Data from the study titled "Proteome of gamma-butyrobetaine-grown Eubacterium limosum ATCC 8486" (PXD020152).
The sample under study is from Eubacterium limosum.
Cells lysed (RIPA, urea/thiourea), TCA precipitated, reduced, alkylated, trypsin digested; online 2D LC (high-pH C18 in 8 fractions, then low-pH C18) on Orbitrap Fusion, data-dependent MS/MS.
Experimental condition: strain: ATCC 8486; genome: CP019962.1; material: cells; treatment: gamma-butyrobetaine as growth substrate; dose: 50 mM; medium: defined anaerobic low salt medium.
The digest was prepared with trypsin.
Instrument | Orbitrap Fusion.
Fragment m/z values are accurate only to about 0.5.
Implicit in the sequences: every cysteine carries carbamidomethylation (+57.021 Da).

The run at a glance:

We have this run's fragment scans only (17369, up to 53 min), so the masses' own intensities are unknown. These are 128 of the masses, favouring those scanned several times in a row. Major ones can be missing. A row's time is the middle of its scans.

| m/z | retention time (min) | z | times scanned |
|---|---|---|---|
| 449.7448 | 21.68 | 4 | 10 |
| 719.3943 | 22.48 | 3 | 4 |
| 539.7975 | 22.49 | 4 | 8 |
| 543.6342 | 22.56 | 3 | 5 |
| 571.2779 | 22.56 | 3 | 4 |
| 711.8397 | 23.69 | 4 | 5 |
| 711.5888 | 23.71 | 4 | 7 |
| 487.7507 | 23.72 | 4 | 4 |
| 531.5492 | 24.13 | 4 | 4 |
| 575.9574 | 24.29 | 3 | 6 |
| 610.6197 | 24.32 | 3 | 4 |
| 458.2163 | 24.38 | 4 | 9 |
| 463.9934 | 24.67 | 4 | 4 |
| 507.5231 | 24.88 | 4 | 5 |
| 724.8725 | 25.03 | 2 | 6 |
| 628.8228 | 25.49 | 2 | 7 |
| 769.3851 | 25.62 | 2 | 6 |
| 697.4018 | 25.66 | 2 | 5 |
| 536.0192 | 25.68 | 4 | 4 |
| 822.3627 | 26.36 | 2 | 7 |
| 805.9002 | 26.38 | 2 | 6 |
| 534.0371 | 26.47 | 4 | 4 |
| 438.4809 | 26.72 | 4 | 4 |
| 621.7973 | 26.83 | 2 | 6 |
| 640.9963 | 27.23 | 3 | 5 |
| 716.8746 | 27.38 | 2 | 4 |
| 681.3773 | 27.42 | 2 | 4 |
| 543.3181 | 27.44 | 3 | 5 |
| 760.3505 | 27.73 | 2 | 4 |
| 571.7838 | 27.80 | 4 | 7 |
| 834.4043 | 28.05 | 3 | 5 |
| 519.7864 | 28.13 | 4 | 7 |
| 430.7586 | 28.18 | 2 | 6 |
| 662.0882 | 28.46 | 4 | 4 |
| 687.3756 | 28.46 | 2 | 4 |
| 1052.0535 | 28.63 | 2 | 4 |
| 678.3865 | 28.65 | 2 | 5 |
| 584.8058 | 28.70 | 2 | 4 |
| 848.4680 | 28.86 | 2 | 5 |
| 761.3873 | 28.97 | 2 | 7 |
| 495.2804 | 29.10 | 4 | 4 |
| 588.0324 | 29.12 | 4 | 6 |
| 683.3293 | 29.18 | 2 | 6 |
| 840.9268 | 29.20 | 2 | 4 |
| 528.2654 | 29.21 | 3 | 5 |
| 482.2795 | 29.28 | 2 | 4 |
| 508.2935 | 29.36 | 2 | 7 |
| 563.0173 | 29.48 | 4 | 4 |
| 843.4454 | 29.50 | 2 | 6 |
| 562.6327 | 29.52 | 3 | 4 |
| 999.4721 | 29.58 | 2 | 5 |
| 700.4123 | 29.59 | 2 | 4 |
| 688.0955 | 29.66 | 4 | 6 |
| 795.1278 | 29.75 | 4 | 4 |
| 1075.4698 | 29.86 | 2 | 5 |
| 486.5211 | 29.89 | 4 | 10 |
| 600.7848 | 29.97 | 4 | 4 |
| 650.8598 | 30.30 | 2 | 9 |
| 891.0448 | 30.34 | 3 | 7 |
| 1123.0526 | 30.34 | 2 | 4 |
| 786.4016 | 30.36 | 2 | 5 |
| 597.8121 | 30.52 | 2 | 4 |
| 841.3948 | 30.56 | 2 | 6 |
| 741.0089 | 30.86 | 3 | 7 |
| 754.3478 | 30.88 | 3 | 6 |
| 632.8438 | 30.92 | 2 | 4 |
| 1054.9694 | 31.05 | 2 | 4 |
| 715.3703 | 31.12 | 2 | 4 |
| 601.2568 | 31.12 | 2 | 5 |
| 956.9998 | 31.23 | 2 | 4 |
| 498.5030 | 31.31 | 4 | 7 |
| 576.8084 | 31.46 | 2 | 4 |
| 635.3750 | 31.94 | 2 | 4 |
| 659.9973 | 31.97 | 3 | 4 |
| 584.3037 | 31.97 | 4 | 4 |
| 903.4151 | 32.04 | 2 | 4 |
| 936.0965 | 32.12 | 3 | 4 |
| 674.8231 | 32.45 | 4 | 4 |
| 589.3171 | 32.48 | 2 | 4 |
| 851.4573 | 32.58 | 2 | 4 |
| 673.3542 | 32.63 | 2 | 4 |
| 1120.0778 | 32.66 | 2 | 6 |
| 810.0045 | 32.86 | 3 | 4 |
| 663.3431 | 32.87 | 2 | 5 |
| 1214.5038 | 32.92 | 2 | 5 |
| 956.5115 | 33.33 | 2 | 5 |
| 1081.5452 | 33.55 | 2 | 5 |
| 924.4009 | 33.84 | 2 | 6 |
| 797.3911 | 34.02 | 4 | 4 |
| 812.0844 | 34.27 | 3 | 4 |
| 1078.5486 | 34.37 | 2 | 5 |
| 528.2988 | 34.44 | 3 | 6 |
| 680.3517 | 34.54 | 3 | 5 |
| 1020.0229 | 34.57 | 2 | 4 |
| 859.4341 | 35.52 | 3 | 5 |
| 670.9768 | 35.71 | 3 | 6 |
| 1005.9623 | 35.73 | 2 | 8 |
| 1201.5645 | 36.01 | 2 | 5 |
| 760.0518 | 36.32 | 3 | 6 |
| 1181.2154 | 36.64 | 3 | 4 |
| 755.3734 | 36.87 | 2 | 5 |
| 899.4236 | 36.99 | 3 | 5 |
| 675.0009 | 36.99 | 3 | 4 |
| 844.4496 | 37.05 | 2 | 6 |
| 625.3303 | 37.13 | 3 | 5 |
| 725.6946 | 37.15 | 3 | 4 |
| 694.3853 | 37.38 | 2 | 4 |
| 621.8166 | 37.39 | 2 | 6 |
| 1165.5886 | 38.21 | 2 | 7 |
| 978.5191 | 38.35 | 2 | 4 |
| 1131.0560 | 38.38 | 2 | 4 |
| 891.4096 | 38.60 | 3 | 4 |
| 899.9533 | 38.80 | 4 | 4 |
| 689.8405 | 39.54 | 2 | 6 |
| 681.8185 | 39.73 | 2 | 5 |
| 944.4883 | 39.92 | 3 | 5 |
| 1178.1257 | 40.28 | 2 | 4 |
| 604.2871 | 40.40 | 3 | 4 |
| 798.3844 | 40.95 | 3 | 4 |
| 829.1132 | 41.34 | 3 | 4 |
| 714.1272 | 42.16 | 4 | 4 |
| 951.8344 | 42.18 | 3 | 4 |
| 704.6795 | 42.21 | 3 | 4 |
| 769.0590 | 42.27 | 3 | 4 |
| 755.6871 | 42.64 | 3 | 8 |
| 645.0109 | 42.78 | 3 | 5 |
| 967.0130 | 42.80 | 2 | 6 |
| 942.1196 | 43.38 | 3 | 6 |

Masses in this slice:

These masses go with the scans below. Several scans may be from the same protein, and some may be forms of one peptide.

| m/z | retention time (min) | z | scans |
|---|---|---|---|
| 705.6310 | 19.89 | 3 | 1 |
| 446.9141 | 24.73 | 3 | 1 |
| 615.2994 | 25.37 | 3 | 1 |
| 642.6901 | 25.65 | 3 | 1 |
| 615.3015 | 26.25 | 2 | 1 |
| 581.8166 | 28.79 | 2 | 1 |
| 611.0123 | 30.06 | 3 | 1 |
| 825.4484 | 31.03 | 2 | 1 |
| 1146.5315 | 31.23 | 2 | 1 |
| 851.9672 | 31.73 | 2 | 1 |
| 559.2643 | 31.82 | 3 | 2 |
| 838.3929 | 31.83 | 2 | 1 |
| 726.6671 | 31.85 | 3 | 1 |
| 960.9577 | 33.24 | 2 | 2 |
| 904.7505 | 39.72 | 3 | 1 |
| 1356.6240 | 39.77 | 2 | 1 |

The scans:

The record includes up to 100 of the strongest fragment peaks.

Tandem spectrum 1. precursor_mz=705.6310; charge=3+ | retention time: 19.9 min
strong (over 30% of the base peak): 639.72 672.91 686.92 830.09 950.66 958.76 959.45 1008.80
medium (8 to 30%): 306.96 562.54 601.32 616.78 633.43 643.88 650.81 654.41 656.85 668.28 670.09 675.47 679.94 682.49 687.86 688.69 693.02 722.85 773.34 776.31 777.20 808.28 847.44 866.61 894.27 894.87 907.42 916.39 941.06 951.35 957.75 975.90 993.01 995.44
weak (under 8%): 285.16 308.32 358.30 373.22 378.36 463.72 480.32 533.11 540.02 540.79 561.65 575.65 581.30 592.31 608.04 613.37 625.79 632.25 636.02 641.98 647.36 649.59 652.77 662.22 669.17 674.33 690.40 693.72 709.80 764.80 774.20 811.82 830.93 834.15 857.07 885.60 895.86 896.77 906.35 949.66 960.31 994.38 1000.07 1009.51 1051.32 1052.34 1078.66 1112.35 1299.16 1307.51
Labelled peaks: 285.16 y2 +HE; 776.31 y6; 625.79 y10^2+; 1307.51 y11 +G; 654.41 y11^2+; 722.85 y12^2+ +H; 773.34 y13^2+ +T; 830.09 y14^2+ +L; 894.27 y15^2+ +E; 958.76 y16^2+ +E; 639.72 y16^3+; 1008.80 y17^2+ +V; 672.91 y17^3+; 808.28 b7; 994.38 b9 +GE; 656.85 b17^3+; 616.78 y10-H2O^2+; 847.44 b15^2+ or b8-H2O
Best match: VVEELTHGEGCQCGHHHE, probability 99%
From: Transcriptional regulator (PTZ04_04810, A0ABT5UKZ1)

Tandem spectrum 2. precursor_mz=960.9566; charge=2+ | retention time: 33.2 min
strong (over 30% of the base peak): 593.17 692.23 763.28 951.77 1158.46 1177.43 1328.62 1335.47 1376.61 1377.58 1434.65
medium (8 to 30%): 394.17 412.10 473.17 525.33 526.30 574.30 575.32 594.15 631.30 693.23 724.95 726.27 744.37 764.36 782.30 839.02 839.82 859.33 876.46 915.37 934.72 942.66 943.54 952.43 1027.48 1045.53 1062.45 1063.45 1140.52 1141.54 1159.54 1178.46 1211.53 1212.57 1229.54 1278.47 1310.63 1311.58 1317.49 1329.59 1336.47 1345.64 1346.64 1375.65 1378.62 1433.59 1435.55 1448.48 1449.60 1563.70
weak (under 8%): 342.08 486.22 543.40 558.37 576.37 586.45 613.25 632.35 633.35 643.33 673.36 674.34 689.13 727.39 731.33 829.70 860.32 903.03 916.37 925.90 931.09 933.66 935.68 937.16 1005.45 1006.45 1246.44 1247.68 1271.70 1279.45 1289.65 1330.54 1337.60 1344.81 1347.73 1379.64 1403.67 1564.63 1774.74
Labelled peaks: 593.17 y5; 692.23 y6 +V; 763.28 y7 +A; 876.46 y8 +I; 1005.45 y9 +E; 1062.45 y10 +G; 1177.43 y11 +N[+0.9840]; 1278.47 y12 +T; 1335.47 y13 +G; 1448.48 y14 +L; 724.95 y14^2+; 1563.70 y15 +D; 782.30 y15^2+; 839.02 y16^2+ +I; 473.17 b4; 643.33 b6 +LG; 744.37 b7 +T; 859.33 b8 +N[+0.9840]; 916.37 b9 +G; 1158.46 b11 +EI; 1229.54 b12 +A; 1328.62 b13 +V; 1774.74 b17; 674.34 y6-H2O; 1317.49 y13-H2O; 726.27 b7-H2O; 1027.48 b10-H2O; 1140.52 b11-H2O; 1211.53 b12-H2O; 1310.63 b13-H2O; 558.37 a5; 951.77 precursor-H2O^2+; 594.15 y5 13C; 693.23 y6 13C; 764.36 y7 13C; 860.32 b8 13C; 1006.45 y9 13C; 1063.45 y10 13C; 1141.54 b11-H2O 13C; 1159.54 b11 13C; 1178.46 y11 13C; 1212.57 b12-H2O 13C; 1279.45 y12 13C; 1329.59 b13 13C; 1336.47 y13 13C; 1449.60 y14 13C; 1564.63 y15 13C
Best match: LMIDLGTN[+0.9840]GEIAVGNCDK, probability 98%
From: Corrinoid activation enzyme RamQ (ramQ, P0DX10)

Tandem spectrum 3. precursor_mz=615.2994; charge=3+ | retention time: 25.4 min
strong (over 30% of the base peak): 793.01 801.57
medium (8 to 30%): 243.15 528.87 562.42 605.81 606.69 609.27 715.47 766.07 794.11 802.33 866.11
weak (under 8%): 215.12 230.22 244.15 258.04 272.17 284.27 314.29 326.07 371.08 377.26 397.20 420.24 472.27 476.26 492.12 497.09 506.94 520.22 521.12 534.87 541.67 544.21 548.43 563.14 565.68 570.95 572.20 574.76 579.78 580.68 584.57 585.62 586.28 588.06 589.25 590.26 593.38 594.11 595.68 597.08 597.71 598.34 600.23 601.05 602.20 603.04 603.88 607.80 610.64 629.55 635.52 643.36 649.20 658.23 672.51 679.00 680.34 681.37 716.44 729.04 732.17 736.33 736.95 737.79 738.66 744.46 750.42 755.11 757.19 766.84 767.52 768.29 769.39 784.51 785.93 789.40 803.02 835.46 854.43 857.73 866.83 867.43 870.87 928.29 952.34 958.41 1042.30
Labelled peaks: 528.87 y9^2+; 593.38 y10^2+ +E; 715.47 y12^2+ +DE; 766.07 y13^2+ +T; 801.57 y14^2+ +A; 866.11 y15^2+ +E; 243.15 b2 +LE; 548.43 b10^2+; 215.12 a2; 609.27 precursor-H2O^3+
Best match: LEATDEEGHINYTPVR, probability 99%
From: TIGR04076 family protein (PTZ04_08530, A0ABT5US23)

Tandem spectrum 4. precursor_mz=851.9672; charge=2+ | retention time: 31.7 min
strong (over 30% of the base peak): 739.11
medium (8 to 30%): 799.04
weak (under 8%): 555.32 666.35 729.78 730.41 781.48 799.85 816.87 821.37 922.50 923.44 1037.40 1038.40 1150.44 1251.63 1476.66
Labelled peaks: 821.37 y7; 922.50 y8 +T; 1037.40 y9 +D; 1251.63 y11 +TI; 1476.66 y13 +PQ; 739.11 y13^2+; 666.35 b6; 781.48 b7 +D; 729.78 y13-H2O^2+; 923.44 y8 13C; 1038.40 y9 13C
Best match: LIPQTIDTPDYSVLK, probability 45%; else LIPQTLDTPDYSVLK, probability 45%
From: Corrinoid activation enzyme RamQ (ramQ, P0DX10)

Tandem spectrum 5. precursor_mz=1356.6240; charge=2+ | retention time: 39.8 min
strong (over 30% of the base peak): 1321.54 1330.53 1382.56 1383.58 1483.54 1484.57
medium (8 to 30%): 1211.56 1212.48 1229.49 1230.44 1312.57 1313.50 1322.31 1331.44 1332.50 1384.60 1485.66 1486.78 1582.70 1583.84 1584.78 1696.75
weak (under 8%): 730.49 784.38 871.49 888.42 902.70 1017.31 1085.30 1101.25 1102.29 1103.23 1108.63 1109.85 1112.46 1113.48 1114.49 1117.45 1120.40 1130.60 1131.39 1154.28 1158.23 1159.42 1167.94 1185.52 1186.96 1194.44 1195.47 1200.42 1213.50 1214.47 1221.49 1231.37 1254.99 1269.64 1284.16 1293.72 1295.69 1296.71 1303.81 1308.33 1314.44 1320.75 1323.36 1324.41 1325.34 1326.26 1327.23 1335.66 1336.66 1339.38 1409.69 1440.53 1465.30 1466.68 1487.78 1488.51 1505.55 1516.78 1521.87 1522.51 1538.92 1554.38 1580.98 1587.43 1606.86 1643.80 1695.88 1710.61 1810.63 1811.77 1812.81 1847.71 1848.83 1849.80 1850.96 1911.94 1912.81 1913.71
Labelled peaks: 730.49 y6; 1382.56 y11; 1483.54 y12 +T; 1582.70 y13 +V; 1695.88 y14 +L; 1911.94 y16 +TD; 1017.31 b8; 1229.49 b10 +LV; 1330.53 b11 +T; 1466.68 y12-NH3; 1112.46 b9-H2O; 1211.56 b10-H2O; 1212.48 b10-NH3; 1312.57 b11-H2O; 1313.50 b11-NH3; 1213.50 b10-NH3 13C; 1230.44 b10 13C; 1314.44 b11-NH3 13C; 1331.44 b11 13C; 1383.58 y11 13C; 1484.57 y12 13C; 1583.84 y13 13C; 1912.81 y16 13C
Best match: CYSLNYTDLVTPMCTYDLDVLR, probability 90%
From: Corrinoid activation enzyme RamQ (ramQ, P0DX10)

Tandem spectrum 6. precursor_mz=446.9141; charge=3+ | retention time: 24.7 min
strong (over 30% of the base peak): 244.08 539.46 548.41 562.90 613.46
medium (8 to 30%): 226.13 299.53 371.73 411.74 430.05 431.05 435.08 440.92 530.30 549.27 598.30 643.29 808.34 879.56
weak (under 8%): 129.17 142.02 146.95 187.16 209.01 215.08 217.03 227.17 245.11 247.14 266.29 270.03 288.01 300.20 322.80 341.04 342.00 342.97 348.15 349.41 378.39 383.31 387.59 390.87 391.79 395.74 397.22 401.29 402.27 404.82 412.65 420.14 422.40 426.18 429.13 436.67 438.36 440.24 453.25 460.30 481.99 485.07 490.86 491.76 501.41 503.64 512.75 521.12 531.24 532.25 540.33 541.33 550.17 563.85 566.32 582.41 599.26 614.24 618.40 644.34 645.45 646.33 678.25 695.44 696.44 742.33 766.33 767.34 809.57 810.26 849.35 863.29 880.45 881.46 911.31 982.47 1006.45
Labelled peaks: 244.08 y2 +PK; 460.30 y4 +TD; 322.80 y6^2+ +LA; 562.90 y10^2+; 613.46 y11^2+ +T; 215.08 b2 +IT; 566.32 b5 +THI; 695.44 b6 +E; 348.15 b6^2+; 808.34 b7 +L; 879.56 b8 +A; 440.24 b8^2+; 490.86 b9^2+ +T; 548.41 b10^2+ +D; 129.17 y1-H2O; 226.13 y2-H2O; 539.46 b10-H2O^2+; 187.16 a2; 880.45 b8 13C
Best match: ITTHIELATDPK, probability 99%
From: Corrinoid activation enzyme RamQ (ramQ, P0DX10)

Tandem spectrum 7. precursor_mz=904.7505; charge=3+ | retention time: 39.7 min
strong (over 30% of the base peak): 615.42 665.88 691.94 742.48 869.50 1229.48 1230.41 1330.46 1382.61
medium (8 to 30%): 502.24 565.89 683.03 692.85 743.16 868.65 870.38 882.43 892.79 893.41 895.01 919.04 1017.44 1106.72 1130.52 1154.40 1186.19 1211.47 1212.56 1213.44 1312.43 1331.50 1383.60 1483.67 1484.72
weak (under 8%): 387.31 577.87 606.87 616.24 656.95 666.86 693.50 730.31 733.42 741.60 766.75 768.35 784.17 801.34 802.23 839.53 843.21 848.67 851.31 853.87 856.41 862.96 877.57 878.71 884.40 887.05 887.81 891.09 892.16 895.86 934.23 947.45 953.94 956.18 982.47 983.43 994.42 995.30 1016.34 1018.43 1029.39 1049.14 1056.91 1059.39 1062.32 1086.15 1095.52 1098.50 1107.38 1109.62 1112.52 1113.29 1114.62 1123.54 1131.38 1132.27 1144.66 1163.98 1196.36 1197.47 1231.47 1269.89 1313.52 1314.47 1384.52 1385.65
The same neutral mass as scan 5, in a different charge state and at about the same time. The peaks in common include that scan's b8, b10, b11, y6, y11 and y12.
Labelled peaks: 387.31 y3 +VLR; 502.24 y4 +D; 615.42 y5 +L; 730.31 y6 +D; 893.41 y7 +Y; 994.42 y8 +T; 1154.40 y9 +C; 1382.61 y11 +PM; 691.94 y11^2+; 1483.67 y12 +T; 742.48 y12^2+; 801.34 b6; 1017.44 b8 +TD; 1130.52 b9 +L; 565.89 b9^2+; 1229.48 b10 +V; 1330.46 b11 +T; 665.88 b11^2+; 1213.44 b20^2+; 683.03 y11-H2O^2+; 1186.19 y20-H2O^2+; 1211.47 b10-H2O; 1212.56 b10-NH3; 616.24 y5 13C; 995.30 y8 13C; 1018.43 b8 13C; 1131.38 b9 13C; 1230.41 b10 13C; 1331.50 b11 13C; 1383.60 y11 13C; 1484.72 y12 13C
Best match: CYSLNYTDLVTPMCTYDLDVLR, probability 99%
From: Corrinoid activation enzyme RamQ (ramQ, P0DX10)

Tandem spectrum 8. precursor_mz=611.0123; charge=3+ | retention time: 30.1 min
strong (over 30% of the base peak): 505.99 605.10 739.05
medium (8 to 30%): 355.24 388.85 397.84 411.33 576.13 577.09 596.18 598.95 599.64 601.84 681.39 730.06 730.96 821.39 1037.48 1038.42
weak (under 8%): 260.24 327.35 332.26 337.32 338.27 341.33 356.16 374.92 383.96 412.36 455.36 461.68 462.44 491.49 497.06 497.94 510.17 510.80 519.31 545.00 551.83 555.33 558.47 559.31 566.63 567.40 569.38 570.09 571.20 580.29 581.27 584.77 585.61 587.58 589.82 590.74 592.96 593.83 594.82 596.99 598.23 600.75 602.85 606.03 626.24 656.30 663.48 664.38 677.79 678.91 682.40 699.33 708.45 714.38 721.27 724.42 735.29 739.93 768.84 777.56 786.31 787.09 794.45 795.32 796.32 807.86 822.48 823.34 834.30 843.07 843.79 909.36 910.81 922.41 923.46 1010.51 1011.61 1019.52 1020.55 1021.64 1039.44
Labelled peaks: 724.42 y6; 821.39 y7 +P; 411.33 y7^2+; 922.41 y8 +T; 1037.48 y9 +D; 576.13 y10^2+ +I; 739.05 y13^2+ +PQT; 355.24 b3 +KLI; 580.29 b5 +PQ; 681.39 b6 +T; 794.45 b7 +I; 397.84 b7^2+; 909.36 b8 +D; 1010.51 b9 +T; 505.99 b9^2+; 730.06 y13-H2O^2+; 605.10 precursor-H2O^3+; 356.16 b3 13C; 682.40 b6 13C; 822.48 y7 13C; 923.46 y8 13C; 1011.61 b9 13C; 1038.42 y9 13C
Best match: KLIPQTIDTPDYSVLK, probability 50%; else KLIPQTLDTPDYSVLK, probability 50%
From: Corrinoid activation enzyme RamQ (ramQ, P0DX10)

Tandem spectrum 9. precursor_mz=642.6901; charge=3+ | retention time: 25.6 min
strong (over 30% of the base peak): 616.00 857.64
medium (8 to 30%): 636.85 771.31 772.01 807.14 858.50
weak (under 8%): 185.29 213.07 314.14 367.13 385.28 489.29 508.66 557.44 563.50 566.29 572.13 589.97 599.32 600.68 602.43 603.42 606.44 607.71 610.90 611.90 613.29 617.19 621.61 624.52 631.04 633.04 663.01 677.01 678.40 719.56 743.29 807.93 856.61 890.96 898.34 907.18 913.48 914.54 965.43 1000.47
Labelled peaks: 602.43 y5; 621.61 y11^2+; 743.29 y13^2+ +EN; 771.31 y14^2+ +G; 807.14 y15^2+ +A; 857.64 y16^2+ +T; 572.13 y16^3+; 213.07 b2 +IV; 606.44 b12^2+; 663.01 b13^2+ +I; 719.56 b14^2+ +I; 636.85 precursor-H2O^3+; 603.42 y5 13C
Best match: IVTAGENPEGKDIIITQK, probability 99%
From: Corrinoid activation enzyme RamQ (ramQ, P0DX10)

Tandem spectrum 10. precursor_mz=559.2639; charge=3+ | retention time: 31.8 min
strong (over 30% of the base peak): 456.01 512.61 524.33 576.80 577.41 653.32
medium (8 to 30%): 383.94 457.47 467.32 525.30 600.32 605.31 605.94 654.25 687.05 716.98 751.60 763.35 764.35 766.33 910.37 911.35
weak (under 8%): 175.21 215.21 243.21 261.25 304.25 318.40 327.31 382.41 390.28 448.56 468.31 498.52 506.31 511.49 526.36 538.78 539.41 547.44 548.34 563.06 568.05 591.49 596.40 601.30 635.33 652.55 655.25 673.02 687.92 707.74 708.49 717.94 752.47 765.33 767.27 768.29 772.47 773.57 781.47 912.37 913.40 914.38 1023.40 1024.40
Labelled peaks: 175.21 y1 +R; 304.25 y2 +E; 467.32 y3 +Y; 524.33 y4 +G; 653.32 y5 +E; 327.31 y5^2+; 766.33 y6 +L; 383.94 y6^2+; 913.40 y7 +F; 457.47 y7^2+; 538.78 y8^2+ +Y; 600.32 b5; 763.35 b6 +Y; 382.41 b6^2+; 910.37 b7 +F; 456.01 b7^2+; 1023.40 b8 +L; 512.61 b8^2+; 576.80 b9^2+ +E; 605.31 b10^2+ +G; 687.05 b11^2+ +Y; 751.60 b12^2+ +E; 635.33 y5-H2O; 468.31 y3 13C; 525.30 y4 13C; 601.30 b5 13C; 654.25 y5 13C; 764.35 b6 13C; 767.27 y6 13C; 911.35 b7 13C; 914.38 y7 13C; 1024.40 b8 13C
Best match: HFSEVYFLEGYER, probability 99%
From: Corrinoid activation enzyme RamQ (ramQ, P0DX10)

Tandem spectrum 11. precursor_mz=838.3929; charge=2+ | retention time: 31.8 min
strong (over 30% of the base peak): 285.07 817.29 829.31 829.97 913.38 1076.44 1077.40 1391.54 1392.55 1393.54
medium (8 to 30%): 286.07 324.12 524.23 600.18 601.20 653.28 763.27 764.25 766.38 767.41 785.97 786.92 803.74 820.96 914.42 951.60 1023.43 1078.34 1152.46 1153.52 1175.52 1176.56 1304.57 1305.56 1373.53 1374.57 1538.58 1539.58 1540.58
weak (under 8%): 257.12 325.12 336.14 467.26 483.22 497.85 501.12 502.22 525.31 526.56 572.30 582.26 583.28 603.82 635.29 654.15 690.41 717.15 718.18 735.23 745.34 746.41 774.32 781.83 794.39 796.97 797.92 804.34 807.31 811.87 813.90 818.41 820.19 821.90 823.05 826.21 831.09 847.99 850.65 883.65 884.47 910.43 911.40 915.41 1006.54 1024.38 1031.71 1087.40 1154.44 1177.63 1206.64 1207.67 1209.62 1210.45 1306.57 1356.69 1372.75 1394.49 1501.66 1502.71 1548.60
The same neutral mass as scan 10, at another charge and at about the same time. The peaks in common include that scan's b6, b7, b8, y3, y4, y5, y6 and y7.
Labelled peaks: 467.26 y3 +YER; 524.23 y4 +G; 653.28 y5 +E; 766.38 y6 +L; 913.38 y7 +F; 1076.44 y8 +Y; 1175.52 y9 +V; 1304.57 y10 +E; 1391.54 y11 +S; 1538.58 y12 +F; 285.07 b2 +HF; 501.12 b4 +SE; 600.18 b5 +V; 763.27 b6 +Y; 910.43 b7 +F; 1023.43 b8 +L; 1152.46 b9 +E; 1209.62 b10 +G; 1501.66 b12 +YE; 635.29 y5-H2O; 1373.53 y11-H2O; 483.22 b4-H2O; 582.26 b5-H2O; 745.34 b6-H2O; 257.12 a2; 572.30 a5; 829.31 precursor-H2O^2+; 525.31 y4 13C; 654.15 y5 13C; 746.41 b6-H2O 13C; 764.25 b6 13C; 767.41 y6 13C; 914.42 y7 13C; 1024.38 b8 13C; 1077.40 y8 13C; 1153.52 b9 13C; 1176.56 y9 13C; 1305.56 y10 13C; 1392.55 y11 13C; 1539.58 y12 13C
Best match: HFSEVYFLEGYER, probability 99%
From: Corrinoid activation enzyme RamQ (ramQ, P0DX10)

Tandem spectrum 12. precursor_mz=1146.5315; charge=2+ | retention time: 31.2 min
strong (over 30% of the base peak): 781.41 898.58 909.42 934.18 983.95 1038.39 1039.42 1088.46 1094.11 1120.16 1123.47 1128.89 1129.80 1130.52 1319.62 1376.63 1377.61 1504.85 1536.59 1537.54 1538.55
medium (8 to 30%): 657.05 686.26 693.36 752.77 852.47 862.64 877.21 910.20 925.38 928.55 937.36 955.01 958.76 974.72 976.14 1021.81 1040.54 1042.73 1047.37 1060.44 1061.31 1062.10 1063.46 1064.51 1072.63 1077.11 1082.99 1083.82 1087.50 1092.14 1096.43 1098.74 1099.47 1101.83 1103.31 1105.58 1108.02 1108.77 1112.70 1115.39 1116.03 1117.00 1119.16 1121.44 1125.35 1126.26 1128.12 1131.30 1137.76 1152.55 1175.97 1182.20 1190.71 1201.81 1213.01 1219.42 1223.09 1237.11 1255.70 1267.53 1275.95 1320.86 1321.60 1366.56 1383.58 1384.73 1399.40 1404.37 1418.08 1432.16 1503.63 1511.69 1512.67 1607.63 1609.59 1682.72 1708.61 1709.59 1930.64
Labelled peaks: 781.41 y7; 852.47 y8 +A; 909.42 y9 +G; 1038.39 y10 +E; 1319.62 y13 +PAL; 1376.63 y14 +G; 1536.59 y15 +C; 1607.63 y16 +A; 1708.61 y17 +T; 898.58 y18^2+ +S; 934.18 y19^2+ +A; 983.95 y20^2+ +V; 1383.58 b13; 1511.69 b15 +GA; 1123.47 b11-H2O; 1137.76 precursor-H2O^2+; 1512.67 b15 13C; 1537.54 y15 13C; 1709.59 y17 13C
Best match: YYVASTACGPALEGAGLTM[+15.9949]GMR, probability 60%; else YYVASTACGPALEGAGLTMGM[+15.9949]R, probability 35%
From: Corrinoid activation enzyme RamQ (ramQ, P0DX10)

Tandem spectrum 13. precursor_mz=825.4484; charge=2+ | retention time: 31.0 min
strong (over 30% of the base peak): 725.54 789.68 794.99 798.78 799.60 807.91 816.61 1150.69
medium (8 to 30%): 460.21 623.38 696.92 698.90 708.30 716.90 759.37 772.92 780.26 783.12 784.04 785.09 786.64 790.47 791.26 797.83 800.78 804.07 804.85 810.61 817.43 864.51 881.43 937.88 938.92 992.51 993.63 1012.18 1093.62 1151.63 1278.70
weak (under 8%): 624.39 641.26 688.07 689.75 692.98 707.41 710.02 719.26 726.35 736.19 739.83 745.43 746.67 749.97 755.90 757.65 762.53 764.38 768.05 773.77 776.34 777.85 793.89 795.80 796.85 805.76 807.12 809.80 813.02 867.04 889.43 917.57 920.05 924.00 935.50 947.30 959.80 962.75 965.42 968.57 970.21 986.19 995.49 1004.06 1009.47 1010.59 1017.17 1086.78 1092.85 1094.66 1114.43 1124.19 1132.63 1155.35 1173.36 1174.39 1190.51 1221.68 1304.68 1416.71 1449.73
Labelled peaks: 460.21 y4; 623.38 y5 +Y; 864.51 y7 +QL; 935.50 y8 +A; 992.51 y9 +G; 1093.62 y10 +T; 1150.69 y11 +G; 1221.68 y12 +A; 1278.70 y13 +G; 696.92 y14^2+ +N; 1449.73 y15 +G; 725.54 y15^2+; 1190.51 b13; 1416.71 b15 +LL; 917.57 y8-H2O; 1132.63 y11-H2O; 641.26 b8-NH3; 1009.47 b12-H2O; 816.61 precursor-H2O^2+; 624.39 y5 13C; 993.63 y9 13C; 1094.66 y10 13C; 1151.63 y11 13C
Best match: SIGNGAGTGAQLYLLSK, probability 99%
From: Corrinoid activation enzyme RamQ (ramQ, P0DX10)

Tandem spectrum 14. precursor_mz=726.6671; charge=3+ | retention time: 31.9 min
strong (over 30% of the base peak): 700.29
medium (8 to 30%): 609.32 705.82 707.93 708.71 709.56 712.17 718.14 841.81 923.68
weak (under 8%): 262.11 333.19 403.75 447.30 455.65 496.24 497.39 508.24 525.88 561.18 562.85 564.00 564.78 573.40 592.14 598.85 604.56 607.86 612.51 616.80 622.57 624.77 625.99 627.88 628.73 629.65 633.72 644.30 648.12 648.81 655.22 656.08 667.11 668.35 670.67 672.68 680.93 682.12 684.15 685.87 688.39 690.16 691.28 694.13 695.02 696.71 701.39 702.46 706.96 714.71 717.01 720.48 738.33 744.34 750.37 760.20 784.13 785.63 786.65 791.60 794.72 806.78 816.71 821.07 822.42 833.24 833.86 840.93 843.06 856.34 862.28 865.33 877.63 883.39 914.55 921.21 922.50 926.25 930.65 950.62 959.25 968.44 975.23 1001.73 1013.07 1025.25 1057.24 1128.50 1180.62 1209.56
Labelled peaks: 262.11 y2 +SR; 333.19 y3 +A; 496.24 y4 +Y; 609.32 y5 +I; 738.33 y6 +E; 1128.50 y10; 883.39 y15^2+; 573.40 b5; 841.81 b15^2+; 923.68 b16^2+ +Y
Best match: EVLACQYSVSDGMEIYASR, probability 90%
From: Corrinoid activation enzyme RamQ (ramQ, P0DX10)

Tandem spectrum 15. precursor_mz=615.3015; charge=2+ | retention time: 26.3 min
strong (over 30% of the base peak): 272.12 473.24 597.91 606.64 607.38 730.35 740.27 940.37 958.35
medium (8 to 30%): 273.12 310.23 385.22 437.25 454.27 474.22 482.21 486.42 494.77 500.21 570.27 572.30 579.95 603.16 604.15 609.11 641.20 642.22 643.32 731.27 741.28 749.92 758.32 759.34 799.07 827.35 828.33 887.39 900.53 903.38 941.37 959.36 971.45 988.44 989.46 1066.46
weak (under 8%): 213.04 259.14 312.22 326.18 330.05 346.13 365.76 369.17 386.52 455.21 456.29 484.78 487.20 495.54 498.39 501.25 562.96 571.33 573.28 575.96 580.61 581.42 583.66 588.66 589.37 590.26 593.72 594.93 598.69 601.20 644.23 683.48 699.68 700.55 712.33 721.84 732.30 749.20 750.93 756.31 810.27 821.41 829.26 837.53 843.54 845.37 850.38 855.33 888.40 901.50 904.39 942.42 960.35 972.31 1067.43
Labelled peaks: 272.12 y2 +PR; 385.22 y3 +I; 456.29 y4 +A; 570.27 y5 +N; 730.35 y6 +C; 900.53 y8 +GI; 971.45 y9 +A; 486.42 y9^2+; 259.14 b2 +EE; 330.05 b3 +A; 500.21 b5 +GI; 845.37 b8 +CNA; 958.35 b9 +I; 712.33 y6-H2O; 369.17 b4-H2O; 482.21 b5-H2O; 756.31 b7-H2O; 827.35 b8-H2O; 940.37 b9-H2O; 606.64 precursor-H2O^2+; 501.25 b5 13C; 571.33 y5 13C; 731.27 y6 13C; 828.33 b8-H2O 13C; 901.50 y8 13C; 959.36 b9 13C; 972.31 y9 13C
Best match: EEAGICNAIPR, probability 99%
From: Corrinoid activation enzyme RamQ (ramQ, P0DX10)

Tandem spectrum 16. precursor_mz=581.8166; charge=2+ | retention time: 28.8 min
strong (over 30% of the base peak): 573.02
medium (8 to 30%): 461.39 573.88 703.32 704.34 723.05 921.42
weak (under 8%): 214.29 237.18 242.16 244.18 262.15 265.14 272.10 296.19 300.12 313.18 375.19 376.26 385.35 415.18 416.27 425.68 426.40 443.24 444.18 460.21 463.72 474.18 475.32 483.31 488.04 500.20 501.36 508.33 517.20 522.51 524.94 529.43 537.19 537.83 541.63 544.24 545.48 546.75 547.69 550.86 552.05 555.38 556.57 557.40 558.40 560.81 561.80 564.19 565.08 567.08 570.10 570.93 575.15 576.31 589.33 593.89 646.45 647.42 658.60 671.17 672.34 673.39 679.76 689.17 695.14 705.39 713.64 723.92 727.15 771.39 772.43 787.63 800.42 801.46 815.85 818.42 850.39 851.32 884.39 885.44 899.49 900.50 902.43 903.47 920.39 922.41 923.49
Labelled peaks: 262.15 y2 +SR; 375.19 y3 +I; 474.18 y4 +V; 703.32 y7 +GGD; 850.39 y8 +F; 425.68 y8^2+; 921.42 y9 +A; 461.39 y9^2+; 242.16 b2 +QI; 296.19 b3-NH3; 443.24 b4-NH3; 500.20 b5-NH3; 672.34 b7-NH3; 771.39 b8-NH3; 884.39 b9-NH3; 573.02 precursor-H2O^2+; 376.26 y3 13C; 444.18 b4-NH3 13C; 475.32 y4 13C; 501.36 b5-NH3 13C; 673.39 b7-NH3 13C; 704.34 y7 13C; 772.43 b8-NH3 13C; 851.32 y8 13C; 885.44 b9-NH3 13C; 922.41 y9 13C
Best match: QIAFGGDVISR, probability 99%
From: Corrinoid activation enzyme RamQ (ramQ, P0DX10)

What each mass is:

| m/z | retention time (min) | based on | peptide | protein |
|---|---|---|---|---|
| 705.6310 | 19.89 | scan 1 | VVEELTHGEGCQCGHHHE | Transcriptional regulator (A0ABT5UKZ1) |
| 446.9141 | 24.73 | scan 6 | ITTHIELATDPK | ramQ |
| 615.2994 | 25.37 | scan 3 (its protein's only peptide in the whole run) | LEATDEEGHINYTPVR | TIGR04076 family protein (A0ABT5US23) (rests on one peptide) |
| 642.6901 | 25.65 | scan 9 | IVTAGENPEGKDIIITQK | ramQ |
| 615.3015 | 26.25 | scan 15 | EEAGICNAIPR | ramQ |
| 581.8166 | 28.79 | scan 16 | QIAFGGDVISR | ramQ |
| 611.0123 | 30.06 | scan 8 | KLIPQTIDTPDYSVLK (I or L uncertain) | ramQ |
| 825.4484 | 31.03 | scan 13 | SIGNGAGTGAQLYLLSK | ramQ |
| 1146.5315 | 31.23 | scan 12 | YYVASTACGPALEGAGLTM[+15.9949]GMR (site uncertain) | ramQ |
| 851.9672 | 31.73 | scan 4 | LIPQTIDTPDYSVLK (I or L uncertain) | ramQ |
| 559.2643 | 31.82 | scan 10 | HFSEVYFLEGYER | ramQ |
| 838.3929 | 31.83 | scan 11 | HFSEVYFLEGYER | ramQ |
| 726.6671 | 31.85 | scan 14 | EVLACQYSVSDGMEIYASR | ramQ |
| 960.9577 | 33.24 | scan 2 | LMIDLGTN[+0.9840]GEIAVGNCDK | ramQ |
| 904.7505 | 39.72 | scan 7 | CYSLNYTDLVTPMCTYDLDVLR | ramQ |
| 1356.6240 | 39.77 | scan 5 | CYSLNYTDLVTPMCTYDLDVLR | ramQ |

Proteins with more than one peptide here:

- Scans 2, 4, 5, 6, 7, 8, 9, 10, 11, 12, 13, 14, 15 and 16: 12 peptides of Corrinoid activation enzyme RamQ (ramQ, P0DX10). These scans cover residues 56-74, 98-148, 205-215, 337-376, 456-473 and 537-576 of its 593 residues.